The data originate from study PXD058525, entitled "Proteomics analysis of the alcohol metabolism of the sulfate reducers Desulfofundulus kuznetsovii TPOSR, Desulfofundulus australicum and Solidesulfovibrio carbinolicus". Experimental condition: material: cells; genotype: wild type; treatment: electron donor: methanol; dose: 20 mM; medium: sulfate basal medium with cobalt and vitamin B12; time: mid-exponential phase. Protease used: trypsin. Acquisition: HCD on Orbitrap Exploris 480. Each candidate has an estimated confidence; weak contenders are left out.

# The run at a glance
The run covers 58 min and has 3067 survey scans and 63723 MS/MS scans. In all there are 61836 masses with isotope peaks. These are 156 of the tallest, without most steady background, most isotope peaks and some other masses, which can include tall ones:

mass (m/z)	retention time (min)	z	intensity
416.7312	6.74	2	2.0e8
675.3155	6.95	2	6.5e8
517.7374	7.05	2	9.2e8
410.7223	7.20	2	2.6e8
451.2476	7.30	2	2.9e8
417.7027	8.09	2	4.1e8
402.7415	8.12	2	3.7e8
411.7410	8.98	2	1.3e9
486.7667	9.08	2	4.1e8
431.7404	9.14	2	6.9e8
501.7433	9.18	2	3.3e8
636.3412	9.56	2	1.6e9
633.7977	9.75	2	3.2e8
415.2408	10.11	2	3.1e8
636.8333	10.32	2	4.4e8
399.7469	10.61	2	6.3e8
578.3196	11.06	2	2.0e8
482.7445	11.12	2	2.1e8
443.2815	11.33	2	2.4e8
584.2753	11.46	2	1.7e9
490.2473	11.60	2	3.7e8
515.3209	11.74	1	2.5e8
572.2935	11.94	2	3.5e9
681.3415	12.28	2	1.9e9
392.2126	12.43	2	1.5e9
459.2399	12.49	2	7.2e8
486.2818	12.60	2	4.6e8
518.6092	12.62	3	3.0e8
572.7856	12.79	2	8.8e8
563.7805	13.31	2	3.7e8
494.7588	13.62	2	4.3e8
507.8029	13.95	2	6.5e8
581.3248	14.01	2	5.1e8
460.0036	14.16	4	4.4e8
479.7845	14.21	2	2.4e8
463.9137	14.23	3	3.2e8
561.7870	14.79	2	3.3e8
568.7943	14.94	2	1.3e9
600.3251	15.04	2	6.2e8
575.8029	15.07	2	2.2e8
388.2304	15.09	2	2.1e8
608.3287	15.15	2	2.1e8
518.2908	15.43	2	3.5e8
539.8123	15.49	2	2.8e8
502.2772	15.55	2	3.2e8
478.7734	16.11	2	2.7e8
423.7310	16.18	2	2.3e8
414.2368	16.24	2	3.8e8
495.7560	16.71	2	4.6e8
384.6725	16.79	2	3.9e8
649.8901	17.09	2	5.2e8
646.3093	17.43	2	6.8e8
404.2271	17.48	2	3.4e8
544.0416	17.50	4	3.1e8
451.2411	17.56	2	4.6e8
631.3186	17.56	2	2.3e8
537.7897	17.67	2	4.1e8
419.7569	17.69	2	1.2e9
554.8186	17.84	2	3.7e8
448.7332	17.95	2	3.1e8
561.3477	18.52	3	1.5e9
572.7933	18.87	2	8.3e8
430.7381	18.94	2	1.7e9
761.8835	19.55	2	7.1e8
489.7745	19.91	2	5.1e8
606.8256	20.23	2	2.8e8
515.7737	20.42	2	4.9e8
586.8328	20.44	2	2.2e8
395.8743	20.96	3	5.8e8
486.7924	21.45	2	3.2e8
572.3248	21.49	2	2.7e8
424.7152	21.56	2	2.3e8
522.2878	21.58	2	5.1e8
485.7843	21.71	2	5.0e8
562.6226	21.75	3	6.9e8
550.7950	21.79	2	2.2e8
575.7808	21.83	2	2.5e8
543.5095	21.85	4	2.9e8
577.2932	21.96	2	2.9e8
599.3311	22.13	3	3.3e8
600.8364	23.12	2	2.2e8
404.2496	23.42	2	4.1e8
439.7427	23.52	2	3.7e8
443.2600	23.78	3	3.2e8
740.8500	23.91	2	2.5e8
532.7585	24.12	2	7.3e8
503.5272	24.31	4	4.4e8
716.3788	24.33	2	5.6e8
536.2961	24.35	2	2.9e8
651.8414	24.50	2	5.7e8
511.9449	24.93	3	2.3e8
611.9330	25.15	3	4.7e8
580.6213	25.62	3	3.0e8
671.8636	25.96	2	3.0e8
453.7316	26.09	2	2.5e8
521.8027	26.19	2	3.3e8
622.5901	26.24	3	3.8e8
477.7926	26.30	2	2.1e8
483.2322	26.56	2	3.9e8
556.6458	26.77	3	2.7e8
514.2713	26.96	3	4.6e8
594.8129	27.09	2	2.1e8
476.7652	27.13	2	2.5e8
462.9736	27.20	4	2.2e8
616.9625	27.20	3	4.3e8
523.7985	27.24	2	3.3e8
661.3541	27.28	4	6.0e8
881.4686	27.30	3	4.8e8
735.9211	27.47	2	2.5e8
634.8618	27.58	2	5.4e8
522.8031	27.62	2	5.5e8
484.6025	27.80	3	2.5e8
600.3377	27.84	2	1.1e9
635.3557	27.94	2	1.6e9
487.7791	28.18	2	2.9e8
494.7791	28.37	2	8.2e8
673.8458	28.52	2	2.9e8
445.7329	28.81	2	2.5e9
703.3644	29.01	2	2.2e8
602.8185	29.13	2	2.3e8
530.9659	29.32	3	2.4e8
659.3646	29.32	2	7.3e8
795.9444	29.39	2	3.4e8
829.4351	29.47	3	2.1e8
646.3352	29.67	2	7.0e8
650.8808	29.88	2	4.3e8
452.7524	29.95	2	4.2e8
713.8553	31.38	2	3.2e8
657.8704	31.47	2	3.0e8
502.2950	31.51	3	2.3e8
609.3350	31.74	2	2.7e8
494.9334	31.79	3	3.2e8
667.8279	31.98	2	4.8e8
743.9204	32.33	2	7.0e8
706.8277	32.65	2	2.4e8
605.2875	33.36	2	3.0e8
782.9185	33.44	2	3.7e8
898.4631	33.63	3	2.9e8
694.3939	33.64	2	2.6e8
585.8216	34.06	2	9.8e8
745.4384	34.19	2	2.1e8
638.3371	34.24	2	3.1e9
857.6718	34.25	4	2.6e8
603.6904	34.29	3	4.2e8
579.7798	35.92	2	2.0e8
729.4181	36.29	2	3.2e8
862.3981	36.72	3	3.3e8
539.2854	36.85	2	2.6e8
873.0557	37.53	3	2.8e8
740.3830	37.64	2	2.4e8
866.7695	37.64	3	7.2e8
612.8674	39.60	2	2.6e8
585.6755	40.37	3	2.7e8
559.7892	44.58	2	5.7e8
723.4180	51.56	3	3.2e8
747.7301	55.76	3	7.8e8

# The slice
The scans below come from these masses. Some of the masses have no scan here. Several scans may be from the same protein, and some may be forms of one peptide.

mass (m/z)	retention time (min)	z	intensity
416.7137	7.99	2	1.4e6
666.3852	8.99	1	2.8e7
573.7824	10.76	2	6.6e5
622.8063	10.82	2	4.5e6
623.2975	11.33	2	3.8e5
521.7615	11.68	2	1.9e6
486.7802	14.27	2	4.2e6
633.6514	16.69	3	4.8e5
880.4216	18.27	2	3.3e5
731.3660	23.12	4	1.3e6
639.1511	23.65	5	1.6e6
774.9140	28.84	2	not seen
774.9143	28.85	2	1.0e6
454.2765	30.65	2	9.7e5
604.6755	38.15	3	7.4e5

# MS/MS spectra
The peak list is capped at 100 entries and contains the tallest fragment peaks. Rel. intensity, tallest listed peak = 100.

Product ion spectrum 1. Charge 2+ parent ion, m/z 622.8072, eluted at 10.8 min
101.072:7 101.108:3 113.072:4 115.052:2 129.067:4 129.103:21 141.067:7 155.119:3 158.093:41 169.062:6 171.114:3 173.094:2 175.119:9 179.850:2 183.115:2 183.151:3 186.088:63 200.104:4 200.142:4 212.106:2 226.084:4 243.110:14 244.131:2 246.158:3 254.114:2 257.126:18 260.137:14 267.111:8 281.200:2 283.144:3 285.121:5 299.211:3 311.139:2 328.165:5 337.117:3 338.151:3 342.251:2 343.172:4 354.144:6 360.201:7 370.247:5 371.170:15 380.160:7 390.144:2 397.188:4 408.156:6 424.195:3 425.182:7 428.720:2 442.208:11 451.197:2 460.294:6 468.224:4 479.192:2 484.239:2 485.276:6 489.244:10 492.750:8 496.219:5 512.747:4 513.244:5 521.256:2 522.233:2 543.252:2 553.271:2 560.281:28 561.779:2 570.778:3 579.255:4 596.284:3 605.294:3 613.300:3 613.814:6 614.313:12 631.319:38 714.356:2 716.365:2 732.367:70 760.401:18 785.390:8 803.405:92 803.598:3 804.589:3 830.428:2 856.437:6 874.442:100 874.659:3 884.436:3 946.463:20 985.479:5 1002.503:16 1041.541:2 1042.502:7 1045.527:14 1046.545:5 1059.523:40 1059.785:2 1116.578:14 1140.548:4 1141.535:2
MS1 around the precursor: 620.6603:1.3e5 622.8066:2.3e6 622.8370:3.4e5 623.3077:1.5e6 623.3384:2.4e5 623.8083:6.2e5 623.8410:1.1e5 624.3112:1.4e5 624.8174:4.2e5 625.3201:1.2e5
Candidate: NAGQAATAAENAR
Probability correct: 0.99
Source protein: Methyl-accepting chemotaxis protein (C3Y92_15340, A0A4P6HSY1, Solidesulfovibrio carbinolicus)
Fragment ions: 101.072 immonium Q | 129.067 int. AG | 158.093 a2 | 169.062 b2-17 | 173.094 int. AT | 175.119 y1 | 186.088 b2 | 200.104 int. QA | 226.084 b3-17 | 243.110 b3 | 244.131 int. AAT | 246.158 y2 | 257.126 int. AGQ | 328.165 int. AGQA | 343.172 y3-17 | 354.144 b4-17 | 360.201 y3 | 371.170 b4 | 424.195 b5-18 | 425.182 b5-17 | 428.720 y9-18^2 | 442.208 b5 | 489.244 y4 | 492.750 y10-18^2 | 496.219 b6-17 | 513.244 b6 | 521.256 y11-18^2 | 543.252 y5-17 | 560.281 y5 | 596.284 b7-18 | 631.319 y6 | 714.356 y7-18 | 732.367 y7 | 785.390 y8-18 | 803.405 y8 | 856.437 y9-18 | 874.442 y9 | 985.479 y10-17 | 1002.503 y10 | 1042.502 y11-17 | 1059.523 y11

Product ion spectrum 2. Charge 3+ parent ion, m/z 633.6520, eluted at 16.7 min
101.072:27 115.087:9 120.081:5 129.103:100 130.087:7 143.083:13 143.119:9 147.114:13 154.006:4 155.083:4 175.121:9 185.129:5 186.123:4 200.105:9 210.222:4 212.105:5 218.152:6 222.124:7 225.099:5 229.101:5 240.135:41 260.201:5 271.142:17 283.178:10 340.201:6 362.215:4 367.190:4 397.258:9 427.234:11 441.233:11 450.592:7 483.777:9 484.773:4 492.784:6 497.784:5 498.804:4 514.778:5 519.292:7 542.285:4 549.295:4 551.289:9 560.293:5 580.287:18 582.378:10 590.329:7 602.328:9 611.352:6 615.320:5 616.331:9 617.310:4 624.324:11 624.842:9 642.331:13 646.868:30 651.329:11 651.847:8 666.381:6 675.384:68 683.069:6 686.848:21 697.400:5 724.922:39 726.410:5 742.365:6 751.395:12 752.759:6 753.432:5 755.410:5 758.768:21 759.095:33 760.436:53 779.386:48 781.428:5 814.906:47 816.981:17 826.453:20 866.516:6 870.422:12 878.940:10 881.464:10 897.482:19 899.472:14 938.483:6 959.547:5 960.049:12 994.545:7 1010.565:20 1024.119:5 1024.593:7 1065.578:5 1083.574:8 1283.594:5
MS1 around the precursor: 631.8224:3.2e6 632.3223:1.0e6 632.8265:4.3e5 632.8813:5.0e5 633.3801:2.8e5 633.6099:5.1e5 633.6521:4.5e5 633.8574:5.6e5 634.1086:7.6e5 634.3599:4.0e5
Candidate: AAQAGQAAEAARQEAEQAK
Probability correct: 0.90
Source protein: Methyl-accepting chemotaxis protein (C3Y92_15340, A0A4P6HSY1, Solidesulfovibrio carbinolicus)
Fragment ions: 101.072 immonium Q | 115.087 a2 | 129.103 y1-18 | 130.087 y1-17 | 143.083 b2 | 147.114 y1 | 218.152 y2 | 271.142 b3 | 542.285 y10-18^2 | 551.289 y10^2 | 580.287 b7-18 | 642.331 y12-18^2 | 651.329 y12^2 | 686.848 y13^2 | 742.365 y14-17^2 | 779.386 y15^2 | 814.906 y16^2 | 870.422 y17-17^2 | 878.940 y17^2

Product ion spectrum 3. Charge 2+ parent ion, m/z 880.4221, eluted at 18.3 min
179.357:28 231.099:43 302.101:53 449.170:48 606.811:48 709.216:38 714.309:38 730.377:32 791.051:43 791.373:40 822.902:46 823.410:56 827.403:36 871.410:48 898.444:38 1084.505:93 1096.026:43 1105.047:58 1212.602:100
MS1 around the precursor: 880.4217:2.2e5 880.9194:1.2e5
Candidate: DGEFVKADALHEESGR
Probability correct: 0.99
Source protein: Methyl-accepting chemotaxis protein (C3Y92_15340, A0A4P6HSY1, Solidesulfovibrio carbinolicus)
Fragment ions: 302.101 b3 | 449.170 b4 | 606.811 y11^2 | 714.309 y6 | 822.902 y15^2 | 823.410 y15^2+i | 827.403 y7 | 871.410 prec-18^2 | 898.444 y8 | 1084.505 y10 | 1212.602 y11

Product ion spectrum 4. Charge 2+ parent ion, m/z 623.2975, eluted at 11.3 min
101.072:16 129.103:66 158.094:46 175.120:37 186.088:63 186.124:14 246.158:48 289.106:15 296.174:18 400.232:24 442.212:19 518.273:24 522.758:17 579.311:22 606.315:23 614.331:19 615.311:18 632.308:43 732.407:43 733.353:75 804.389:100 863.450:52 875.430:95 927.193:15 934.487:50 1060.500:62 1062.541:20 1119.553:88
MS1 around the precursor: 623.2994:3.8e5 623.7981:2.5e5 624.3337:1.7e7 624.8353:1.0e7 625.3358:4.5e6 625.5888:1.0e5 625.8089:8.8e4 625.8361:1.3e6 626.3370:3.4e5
Against scan 1, the neutral mass is about 0.98 Da heavier. Recurring here: that scan's b2, b5, y1 and y2. Shifted by that mass: scan 1's y6 to 632.308, y7 to 733.353, y8 to 804.389, y9 to 875.430, y11 to 1060.500.
Candidate: NAGQAATAAEN[+0.9840]AR
Probability correct: 0.98
Source protein: Methyl-accepting chemotaxis protein (C3Y92_15340, A0A4P6HSY1, Solidesulfovibrio carbinolicus)
Fragment ions: 101.072 immonium Q | 158.094 a2 | 175.120 y1 | 186.088 b2 | 246.158 y2 | 442.212 b5 | 632.308 y6 | 733.353 y7 | 804.389 y8 | 875.430 y9 | 1060.500 y11

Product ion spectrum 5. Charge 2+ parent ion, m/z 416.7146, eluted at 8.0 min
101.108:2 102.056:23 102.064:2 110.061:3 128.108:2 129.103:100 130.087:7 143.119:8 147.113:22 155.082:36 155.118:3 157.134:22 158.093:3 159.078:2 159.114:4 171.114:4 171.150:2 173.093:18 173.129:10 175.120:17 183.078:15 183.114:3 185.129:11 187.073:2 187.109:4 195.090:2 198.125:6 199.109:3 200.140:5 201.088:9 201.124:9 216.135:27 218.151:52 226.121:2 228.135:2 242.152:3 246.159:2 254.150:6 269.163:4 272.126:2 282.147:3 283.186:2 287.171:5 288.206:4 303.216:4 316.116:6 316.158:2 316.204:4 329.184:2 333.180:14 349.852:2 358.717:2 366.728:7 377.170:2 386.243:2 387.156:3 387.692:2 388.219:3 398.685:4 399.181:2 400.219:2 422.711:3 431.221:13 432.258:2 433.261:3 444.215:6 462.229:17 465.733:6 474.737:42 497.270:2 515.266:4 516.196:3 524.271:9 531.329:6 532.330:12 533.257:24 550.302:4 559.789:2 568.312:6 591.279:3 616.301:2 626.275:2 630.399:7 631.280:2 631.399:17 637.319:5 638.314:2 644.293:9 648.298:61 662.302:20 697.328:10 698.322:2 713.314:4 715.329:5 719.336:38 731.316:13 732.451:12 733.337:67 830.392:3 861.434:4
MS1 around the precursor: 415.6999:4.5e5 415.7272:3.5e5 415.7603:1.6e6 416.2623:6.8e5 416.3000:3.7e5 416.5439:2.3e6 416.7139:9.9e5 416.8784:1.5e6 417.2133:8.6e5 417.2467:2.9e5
Candidate: LAGEESAR
Probability correct: 0.90
Source protein: Methyl-accepting chemotaxis protein (C3Y92_15340, A0A4P6HSY1, Solidesulfovibrio carbinolicus)
Fragment ions: 102.056 immonium E | 157.134 a2 | 158.093 y1-17 | 175.120 y1 | 185.129 b2 | 242.152 b3 | 246.159 y2 | 462.229 y4 | 591.279 y5 | 648.298 y6 | 719.336 y7
Further peaks fit a co-eluting peptide: EAVSKAEAEDAK, charge 3, m/z 416.54; its peaks: 147.113 y1 | 201.088 b2 | 218.151 y2 | 333.180 y3 | 533.257 y5 | 662.302 y6 | 733.337 y7 | 861.434 y8

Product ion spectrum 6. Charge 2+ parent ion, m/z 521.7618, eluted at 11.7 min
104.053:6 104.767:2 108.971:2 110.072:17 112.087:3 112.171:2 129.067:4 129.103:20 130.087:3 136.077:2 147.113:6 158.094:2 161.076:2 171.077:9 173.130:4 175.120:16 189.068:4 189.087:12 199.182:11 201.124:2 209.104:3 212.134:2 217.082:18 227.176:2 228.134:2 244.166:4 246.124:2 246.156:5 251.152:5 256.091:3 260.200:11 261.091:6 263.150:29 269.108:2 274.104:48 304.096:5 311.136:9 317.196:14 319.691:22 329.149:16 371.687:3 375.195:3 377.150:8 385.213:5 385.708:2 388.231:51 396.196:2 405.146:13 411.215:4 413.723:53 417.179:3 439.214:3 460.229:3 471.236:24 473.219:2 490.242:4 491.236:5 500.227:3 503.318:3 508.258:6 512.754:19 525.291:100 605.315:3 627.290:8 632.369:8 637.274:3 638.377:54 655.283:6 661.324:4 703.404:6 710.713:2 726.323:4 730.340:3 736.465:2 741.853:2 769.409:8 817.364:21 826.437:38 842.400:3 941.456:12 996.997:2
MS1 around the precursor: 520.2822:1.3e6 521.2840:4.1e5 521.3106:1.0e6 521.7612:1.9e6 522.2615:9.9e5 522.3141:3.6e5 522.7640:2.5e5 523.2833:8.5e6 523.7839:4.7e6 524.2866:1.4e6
Candidate: TDGMLHAAAR
Probability correct: 0.99
Source protein: Methyl-accepting chemotaxis protein (C3Y92_15340, A0A4P6HSY1, Solidesulfovibrio carbinolicus)
Fragment ions: 104.053 immonium M | 110.072 immonium H | 112.087 immonium R-17 | 158.094 y1-17 | 161.076 int. GM-28 | 175.120 y1 | 189.068 int. GM | 189.087 a2 | 209.104 int. HA | 217.082 b2 | 246.156 y2 | 251.152 int. LH | 256.091 b3-18 | 263.150 y5^2 | 274.104 b3 | 304.096 int. DGM | 317.196 y3 | 319.691 y6^2 | 377.150 a4 | 385.213 y7^2 | 388.231 y4 | 405.146 b4 | 413.723 y8^2 | 417.179 int. DGML | 439.214 int. GMLH | 471.236 y9^2 | 508.258 y5-17 | 512.754 prec-18^2 | 525.291 y5 | 627.290 a6 | 637.274 b6-18 | 638.377 y6 | 655.283 b6 | 726.323 b7 | 769.409 y7 | 826.437 y8 | 941.456 y9

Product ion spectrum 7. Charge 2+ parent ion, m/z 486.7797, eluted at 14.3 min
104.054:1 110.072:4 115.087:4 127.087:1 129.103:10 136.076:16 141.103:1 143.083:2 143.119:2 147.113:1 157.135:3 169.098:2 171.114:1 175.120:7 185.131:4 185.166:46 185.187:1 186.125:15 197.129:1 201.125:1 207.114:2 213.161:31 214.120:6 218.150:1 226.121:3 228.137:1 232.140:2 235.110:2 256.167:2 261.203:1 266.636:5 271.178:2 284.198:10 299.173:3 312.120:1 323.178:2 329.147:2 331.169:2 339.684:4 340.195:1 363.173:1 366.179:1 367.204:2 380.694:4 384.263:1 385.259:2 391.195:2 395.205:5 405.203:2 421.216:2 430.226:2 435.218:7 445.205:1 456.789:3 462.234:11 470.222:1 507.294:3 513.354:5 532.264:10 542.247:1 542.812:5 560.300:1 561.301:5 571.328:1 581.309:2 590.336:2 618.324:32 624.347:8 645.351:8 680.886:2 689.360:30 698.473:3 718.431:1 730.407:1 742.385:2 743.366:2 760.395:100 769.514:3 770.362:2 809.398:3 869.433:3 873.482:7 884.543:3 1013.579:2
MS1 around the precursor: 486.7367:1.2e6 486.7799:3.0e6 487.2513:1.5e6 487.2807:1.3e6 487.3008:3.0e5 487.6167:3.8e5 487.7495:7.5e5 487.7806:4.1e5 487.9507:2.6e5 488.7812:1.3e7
Candidate: VLAAGVASER
Probability correct: 0.99
Source protein: Methyl-accepting chemotaxis protein (C3Y92_15340, A0A4P6HSY1, Solidesulfovibrio carbinolicus)
Fragment ions: 115.087 int. AA-28 | 143.083 int. AA | 143.119 int. VA-28 | 157.135 int. LA-28 | 171.114 int. VA | 175.120 y1 | 185.131 int. LA | 185.166 a2 | 213.161 b2 | 228.137 int. AGV | 256.167 int. LAA | 284.198 b3 | 299.173 int. AAGV | 391.195 y3 | 445.205 y4-17 | 462.234 y4 | 561.301 y5 | 618.324 y6 | 689.360 y7 | 742.385 y8-18 | 743.366 y8-17 | 760.395 y8 | 873.482 y9

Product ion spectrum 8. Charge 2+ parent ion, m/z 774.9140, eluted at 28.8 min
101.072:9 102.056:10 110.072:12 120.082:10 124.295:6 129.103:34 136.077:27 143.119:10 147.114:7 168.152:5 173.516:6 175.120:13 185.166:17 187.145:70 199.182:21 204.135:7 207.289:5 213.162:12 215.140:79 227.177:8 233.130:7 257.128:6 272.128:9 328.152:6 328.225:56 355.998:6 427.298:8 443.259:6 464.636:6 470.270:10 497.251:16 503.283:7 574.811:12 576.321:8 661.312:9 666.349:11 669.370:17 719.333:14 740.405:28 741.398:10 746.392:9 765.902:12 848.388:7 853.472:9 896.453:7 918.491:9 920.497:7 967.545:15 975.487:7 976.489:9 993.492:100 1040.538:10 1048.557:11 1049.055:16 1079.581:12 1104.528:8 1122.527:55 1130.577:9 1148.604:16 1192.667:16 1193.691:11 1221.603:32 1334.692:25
Candidate: TLLVEPTEYEVAGK
Probability correct: 0.99
Source protein: Methyl-accepting chemotaxis protein (C3Y92_15340, A0A4P6HSY1, Solidesulfovibrio carbinolicus)
Fragment ions: 102.056 immonium E | 129.103 y1-18 | 136.077 immonium Y | 147.114 y1 | 185.166 int. LV-28 | 187.145 a2 | 199.182 int. LL-28 | 204.135 y2 | 213.162 int. LV | 215.140 b2 | 227.177 int. LL | 328.152 int. EPT | 328.225 b3 | 427.298 b4 | 497.251 y9^2 | 503.283 y5 | 666.349 y6 | 719.333 int. PTEYEV | 765.902 prec-18^2 | 975.487 y9-18 | 976.489 y9-18+i | 993.492 y9 | 1104.528 y10-18 | 1122.527 y10 | 1221.603 y11 | 1334.692 y12

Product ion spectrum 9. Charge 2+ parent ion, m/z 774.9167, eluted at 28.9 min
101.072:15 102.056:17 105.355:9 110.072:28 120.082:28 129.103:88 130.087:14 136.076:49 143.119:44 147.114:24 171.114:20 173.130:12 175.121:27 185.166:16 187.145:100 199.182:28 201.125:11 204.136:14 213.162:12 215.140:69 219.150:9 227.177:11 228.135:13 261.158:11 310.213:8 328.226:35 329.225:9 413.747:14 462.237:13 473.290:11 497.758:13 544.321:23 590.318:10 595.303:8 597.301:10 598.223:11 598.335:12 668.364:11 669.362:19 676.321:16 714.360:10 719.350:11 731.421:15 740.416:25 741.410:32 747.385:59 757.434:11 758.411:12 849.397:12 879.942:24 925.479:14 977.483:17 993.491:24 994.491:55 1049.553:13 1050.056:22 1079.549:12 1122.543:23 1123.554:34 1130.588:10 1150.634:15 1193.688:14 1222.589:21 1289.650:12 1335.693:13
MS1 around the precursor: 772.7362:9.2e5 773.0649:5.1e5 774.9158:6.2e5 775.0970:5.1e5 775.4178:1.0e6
Same precursor as scan 8 and at about the same time. The peaks in common include that scan's b2, b3, y1, y2, y9 and y10.
Candidate: TLLVEPTEYEVAGK
Probability correct: 0.90
Source protein: Methyl-accepting chemotaxis protein (C3Y92_15340, A0A4P6HSY1, Solidesulfovibrio carbinolicus)
Fragment ions: 102.056 immonium E | 129.103 y1-18 | 130.087 y1-17 | 136.076 immonium Y | 147.114 y1 | 187.145 a2 | 204.136 y2 | 215.140 b2 | 228.135 int. VAG | 310.213 b3-18 | 328.226 b3 | 993.491 y9 | 1122.543 y10

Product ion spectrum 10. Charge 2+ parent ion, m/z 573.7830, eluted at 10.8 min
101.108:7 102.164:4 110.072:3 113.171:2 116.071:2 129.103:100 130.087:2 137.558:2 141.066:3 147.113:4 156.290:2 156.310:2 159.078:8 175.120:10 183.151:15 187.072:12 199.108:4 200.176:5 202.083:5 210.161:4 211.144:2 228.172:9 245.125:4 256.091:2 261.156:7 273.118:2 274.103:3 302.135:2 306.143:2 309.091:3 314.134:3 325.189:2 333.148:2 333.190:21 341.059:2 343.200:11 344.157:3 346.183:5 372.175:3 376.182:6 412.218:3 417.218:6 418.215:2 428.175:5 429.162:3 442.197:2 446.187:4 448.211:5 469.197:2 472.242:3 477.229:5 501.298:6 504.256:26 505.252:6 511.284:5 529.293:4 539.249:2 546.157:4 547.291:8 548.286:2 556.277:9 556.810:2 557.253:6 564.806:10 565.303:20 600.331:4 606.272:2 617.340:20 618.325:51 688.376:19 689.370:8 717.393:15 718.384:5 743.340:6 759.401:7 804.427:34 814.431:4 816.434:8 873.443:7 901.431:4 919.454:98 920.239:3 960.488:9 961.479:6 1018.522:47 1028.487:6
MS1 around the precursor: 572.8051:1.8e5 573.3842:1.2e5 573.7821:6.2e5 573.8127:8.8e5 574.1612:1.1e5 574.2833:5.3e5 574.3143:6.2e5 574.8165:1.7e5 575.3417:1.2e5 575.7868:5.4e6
Candidate: GESGGAALSAGGGR
Probability correct: 0.99
Source protein: Methyl-accepting chemotaxis protein (C3Y92_15340, A0A4P6HSY1, Solidesulfovibrio carbinolicus)
Fragment ions: 159.078 a2 | 175.120 y1 | 187.072 b2 | 256.091 b3-18 | 274.103 b3 | 346.183 y4 | 417.218 y5 | 472.242 y12-17^2 | 504.256 y6 | 617.340 y7 | 688.376 y8 | 759.401 y9 | 816.434 y10 | 873.443 y11 | 960.488 y12

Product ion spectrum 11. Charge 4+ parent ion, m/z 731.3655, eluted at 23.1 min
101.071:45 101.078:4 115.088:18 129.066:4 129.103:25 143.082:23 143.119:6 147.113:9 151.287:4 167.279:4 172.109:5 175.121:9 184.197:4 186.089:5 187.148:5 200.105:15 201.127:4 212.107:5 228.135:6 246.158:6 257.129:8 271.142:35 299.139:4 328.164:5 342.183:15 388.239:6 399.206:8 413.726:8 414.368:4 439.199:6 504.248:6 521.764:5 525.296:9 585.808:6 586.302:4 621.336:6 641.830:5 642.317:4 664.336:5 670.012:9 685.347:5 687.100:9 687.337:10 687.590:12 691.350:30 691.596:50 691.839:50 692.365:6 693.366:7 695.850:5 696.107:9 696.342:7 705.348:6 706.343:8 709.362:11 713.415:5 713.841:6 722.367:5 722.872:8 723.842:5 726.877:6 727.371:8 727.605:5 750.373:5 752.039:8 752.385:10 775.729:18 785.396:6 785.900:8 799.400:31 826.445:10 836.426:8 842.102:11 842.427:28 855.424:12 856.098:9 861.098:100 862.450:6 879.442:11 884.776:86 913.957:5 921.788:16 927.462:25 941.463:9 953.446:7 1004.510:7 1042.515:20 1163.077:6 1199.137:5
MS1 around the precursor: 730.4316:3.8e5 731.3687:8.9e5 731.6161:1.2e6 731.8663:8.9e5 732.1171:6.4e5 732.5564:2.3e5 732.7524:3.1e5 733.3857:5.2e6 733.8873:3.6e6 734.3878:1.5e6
Compared with scan 2, the neutral mass is about 1023.50 Da heavier. Recurring here: that scan's b2 and b3. Moved by the same mass, divided by the ion's charge: scan 2's y12^2 to 1163.077 (y22^2 here).
Candidate: AAQAGQAAEAARQEAEQAKTDGMLHAAAR
Probability correct: 0.99
Source protein: Methyl-accepting chemotaxis protein (C3Y92_15340, A0A4P6HSY1, Solidesulfovibrio carbinolicus)
Fragment ions: 101.071 immonium Q | 115.088 a2 | 129.066 int. AG | 143.082 b2 | 172.109 int. AQ-28 | 175.121 y1 | 186.089 int. GQ | 200.105 int. AQ | 246.158 y2 | 257.129 int. QAG | 271.142 b3 | 328.164 int. AQAG | 342.183 b4 | 388.239 y4 | 399.206 b5 | 413.726 y8^2 | 521.764 y10^2 | 525.296 y5 | 585.808 y11^2 | 621.336 y12^2 | 685.347 y13^2 | 695.850 y27^4 | 696.107 y27^4+i | 726.877 prec-18^4 | 752.039 y21^3 | 752.385 y7-17 | 775.729 y22^3 | 785.396 y15^2 | 785.900 y15^2+i | 799.400 y23^3 | 826.445 y8 | 842.102 y24^3 | 861.098 y25^3 | 884.776 y26^3 | 913.957 y17^2 | 927.462 y27^3 | 941.463 y9 | 1042.515 y10 | 1163.077 y22^2

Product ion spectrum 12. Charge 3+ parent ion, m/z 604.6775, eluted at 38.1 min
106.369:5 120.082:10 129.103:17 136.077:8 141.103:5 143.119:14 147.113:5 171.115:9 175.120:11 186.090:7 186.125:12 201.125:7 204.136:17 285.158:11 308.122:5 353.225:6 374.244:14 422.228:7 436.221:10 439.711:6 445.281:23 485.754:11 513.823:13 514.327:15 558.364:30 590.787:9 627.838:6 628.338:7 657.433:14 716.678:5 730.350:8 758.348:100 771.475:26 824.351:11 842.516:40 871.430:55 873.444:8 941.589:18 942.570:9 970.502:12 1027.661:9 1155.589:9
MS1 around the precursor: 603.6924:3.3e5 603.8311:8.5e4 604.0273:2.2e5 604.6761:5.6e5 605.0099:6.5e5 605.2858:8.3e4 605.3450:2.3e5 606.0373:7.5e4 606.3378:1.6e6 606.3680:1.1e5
Candidate: TRAEDGAGIVANVIAGIGK
Probability correct: 0.99
Source protein: Methyl-accepting chemotaxis protein (C3Y92_15340, A0A4P6HSY1, Solidesulfovibrio carbinolicus)
Fragment ions: 129.103 y1-18 | 143.119 int. GI-28 | 147.113 y1 | 171.115 int. GI | 186.090 int. AN | 186.125 y2-18 | 204.136 y2 | 285.158 int. VAN | 374.244 y4 | 436.221 b9^2 | 445.281 y5 | 485.754 b10^2 | 558.364 y6 | 627.838 b13^2 | 628.338 b13^2+i | 657.433 y7 | 730.350 a8 | 758.348 b8 | 771.475 y8 | 842.516 y9 | 871.430 b9 | 941.589 y10 | 970.502 b10 | 1155.589 b12

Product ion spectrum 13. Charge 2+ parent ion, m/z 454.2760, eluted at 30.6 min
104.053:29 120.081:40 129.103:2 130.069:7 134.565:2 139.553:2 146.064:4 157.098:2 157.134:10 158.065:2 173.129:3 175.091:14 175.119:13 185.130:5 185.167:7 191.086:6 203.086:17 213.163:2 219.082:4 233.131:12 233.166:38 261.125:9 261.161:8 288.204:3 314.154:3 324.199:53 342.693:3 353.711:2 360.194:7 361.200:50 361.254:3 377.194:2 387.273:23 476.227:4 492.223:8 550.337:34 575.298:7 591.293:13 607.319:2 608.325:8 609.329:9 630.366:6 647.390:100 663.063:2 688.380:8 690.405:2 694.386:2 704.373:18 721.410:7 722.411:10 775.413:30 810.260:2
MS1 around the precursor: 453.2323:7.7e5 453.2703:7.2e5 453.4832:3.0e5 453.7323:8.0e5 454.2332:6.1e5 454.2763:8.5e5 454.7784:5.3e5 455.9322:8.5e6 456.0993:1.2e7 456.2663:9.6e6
Candidate: FLPYVIR
Probability correct: 0.99
Source protein: Methyl-accepting chemotaxis protein (C3Y92_15340, A0A4P6HSY1, Solidesulfovibrio carbinolicus)
Fragment ions: 120.081 immonium F | 175.119 y1 | 233.131 int. PY-28 | 233.166 a2 | 261.125 int. PY | 261.161 b2 | 288.204 y2 | 324.199 y5^2 | 360.194 int. PYV | 387.273 y3 | 550.337 y4 | 630.366 y5-17 | 647.390 y5

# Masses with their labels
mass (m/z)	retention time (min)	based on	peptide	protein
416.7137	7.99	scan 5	LAGEESAR	Methyl-accepting chemotaxis protein (A0A4P6HSY1)
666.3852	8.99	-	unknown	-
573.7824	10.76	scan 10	GESGGAALSAGGGR	Methyl-accepting chemotaxis protein (A0A4P6HSY1)
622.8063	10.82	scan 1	NAGQAATAAENAR	Methyl-accepting chemotaxis protein (A0A4P6HSY1)
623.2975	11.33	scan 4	NAGQAATAAEN[+0.9840]AR	Methyl-accepting chemotaxis protein (A0A4P6HSY1)
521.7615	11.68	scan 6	TDGMLHAAAR	Methyl-accepting chemotaxis protein (A0A4P6HSY1)
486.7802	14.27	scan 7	VLAAGVASER	Methyl-accepting chemotaxis protein (A0A4P6HSY1)
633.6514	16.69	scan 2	AAQAGQAAEAARQEAEQAK	Methyl-accepting chemotaxis protein (A0A4P6HSY1)
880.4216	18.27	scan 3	DGEFVKADALHEESGR	Methyl-accepting chemotaxis protein (A0A4P6HSY1)
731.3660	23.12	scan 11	AAQAGQAAEAARQEAEQAKTDGMLHAAAR	Methyl-accepting chemotaxis protein (A0A4P6HSY1)
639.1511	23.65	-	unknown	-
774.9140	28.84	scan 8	TLLVEPTEYEVAGK	Methyl-accepting chemotaxis protein (A0A4P6HSY1)
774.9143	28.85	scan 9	TLLVEPTEYEVAGK	Methyl-accepting chemotaxis protein (A0A4P6HSY1)
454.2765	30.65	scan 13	FLPYVIR	Methyl-accepting chemotaxis protein (A0A4P6HSY1)
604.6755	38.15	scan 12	TRAEDGAGIVANVIAGIGK	Methyl-accepting chemotaxis protein (A0A4P6HSY1)

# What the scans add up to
- Scans 1, 2, 3, 4, 5, 6, 7, 8, 9, 10, 11, 12 and 13: 11 peptides of Methyl-accepting chemotaxis protein (C3Y92_15340, A0A4P6HSY1, Solidesulfovibrio carbinolicus). These scans cover residues 70-79, 119-141, 175-188, 406-442, 495-526 and 718-731 of its 739 residues.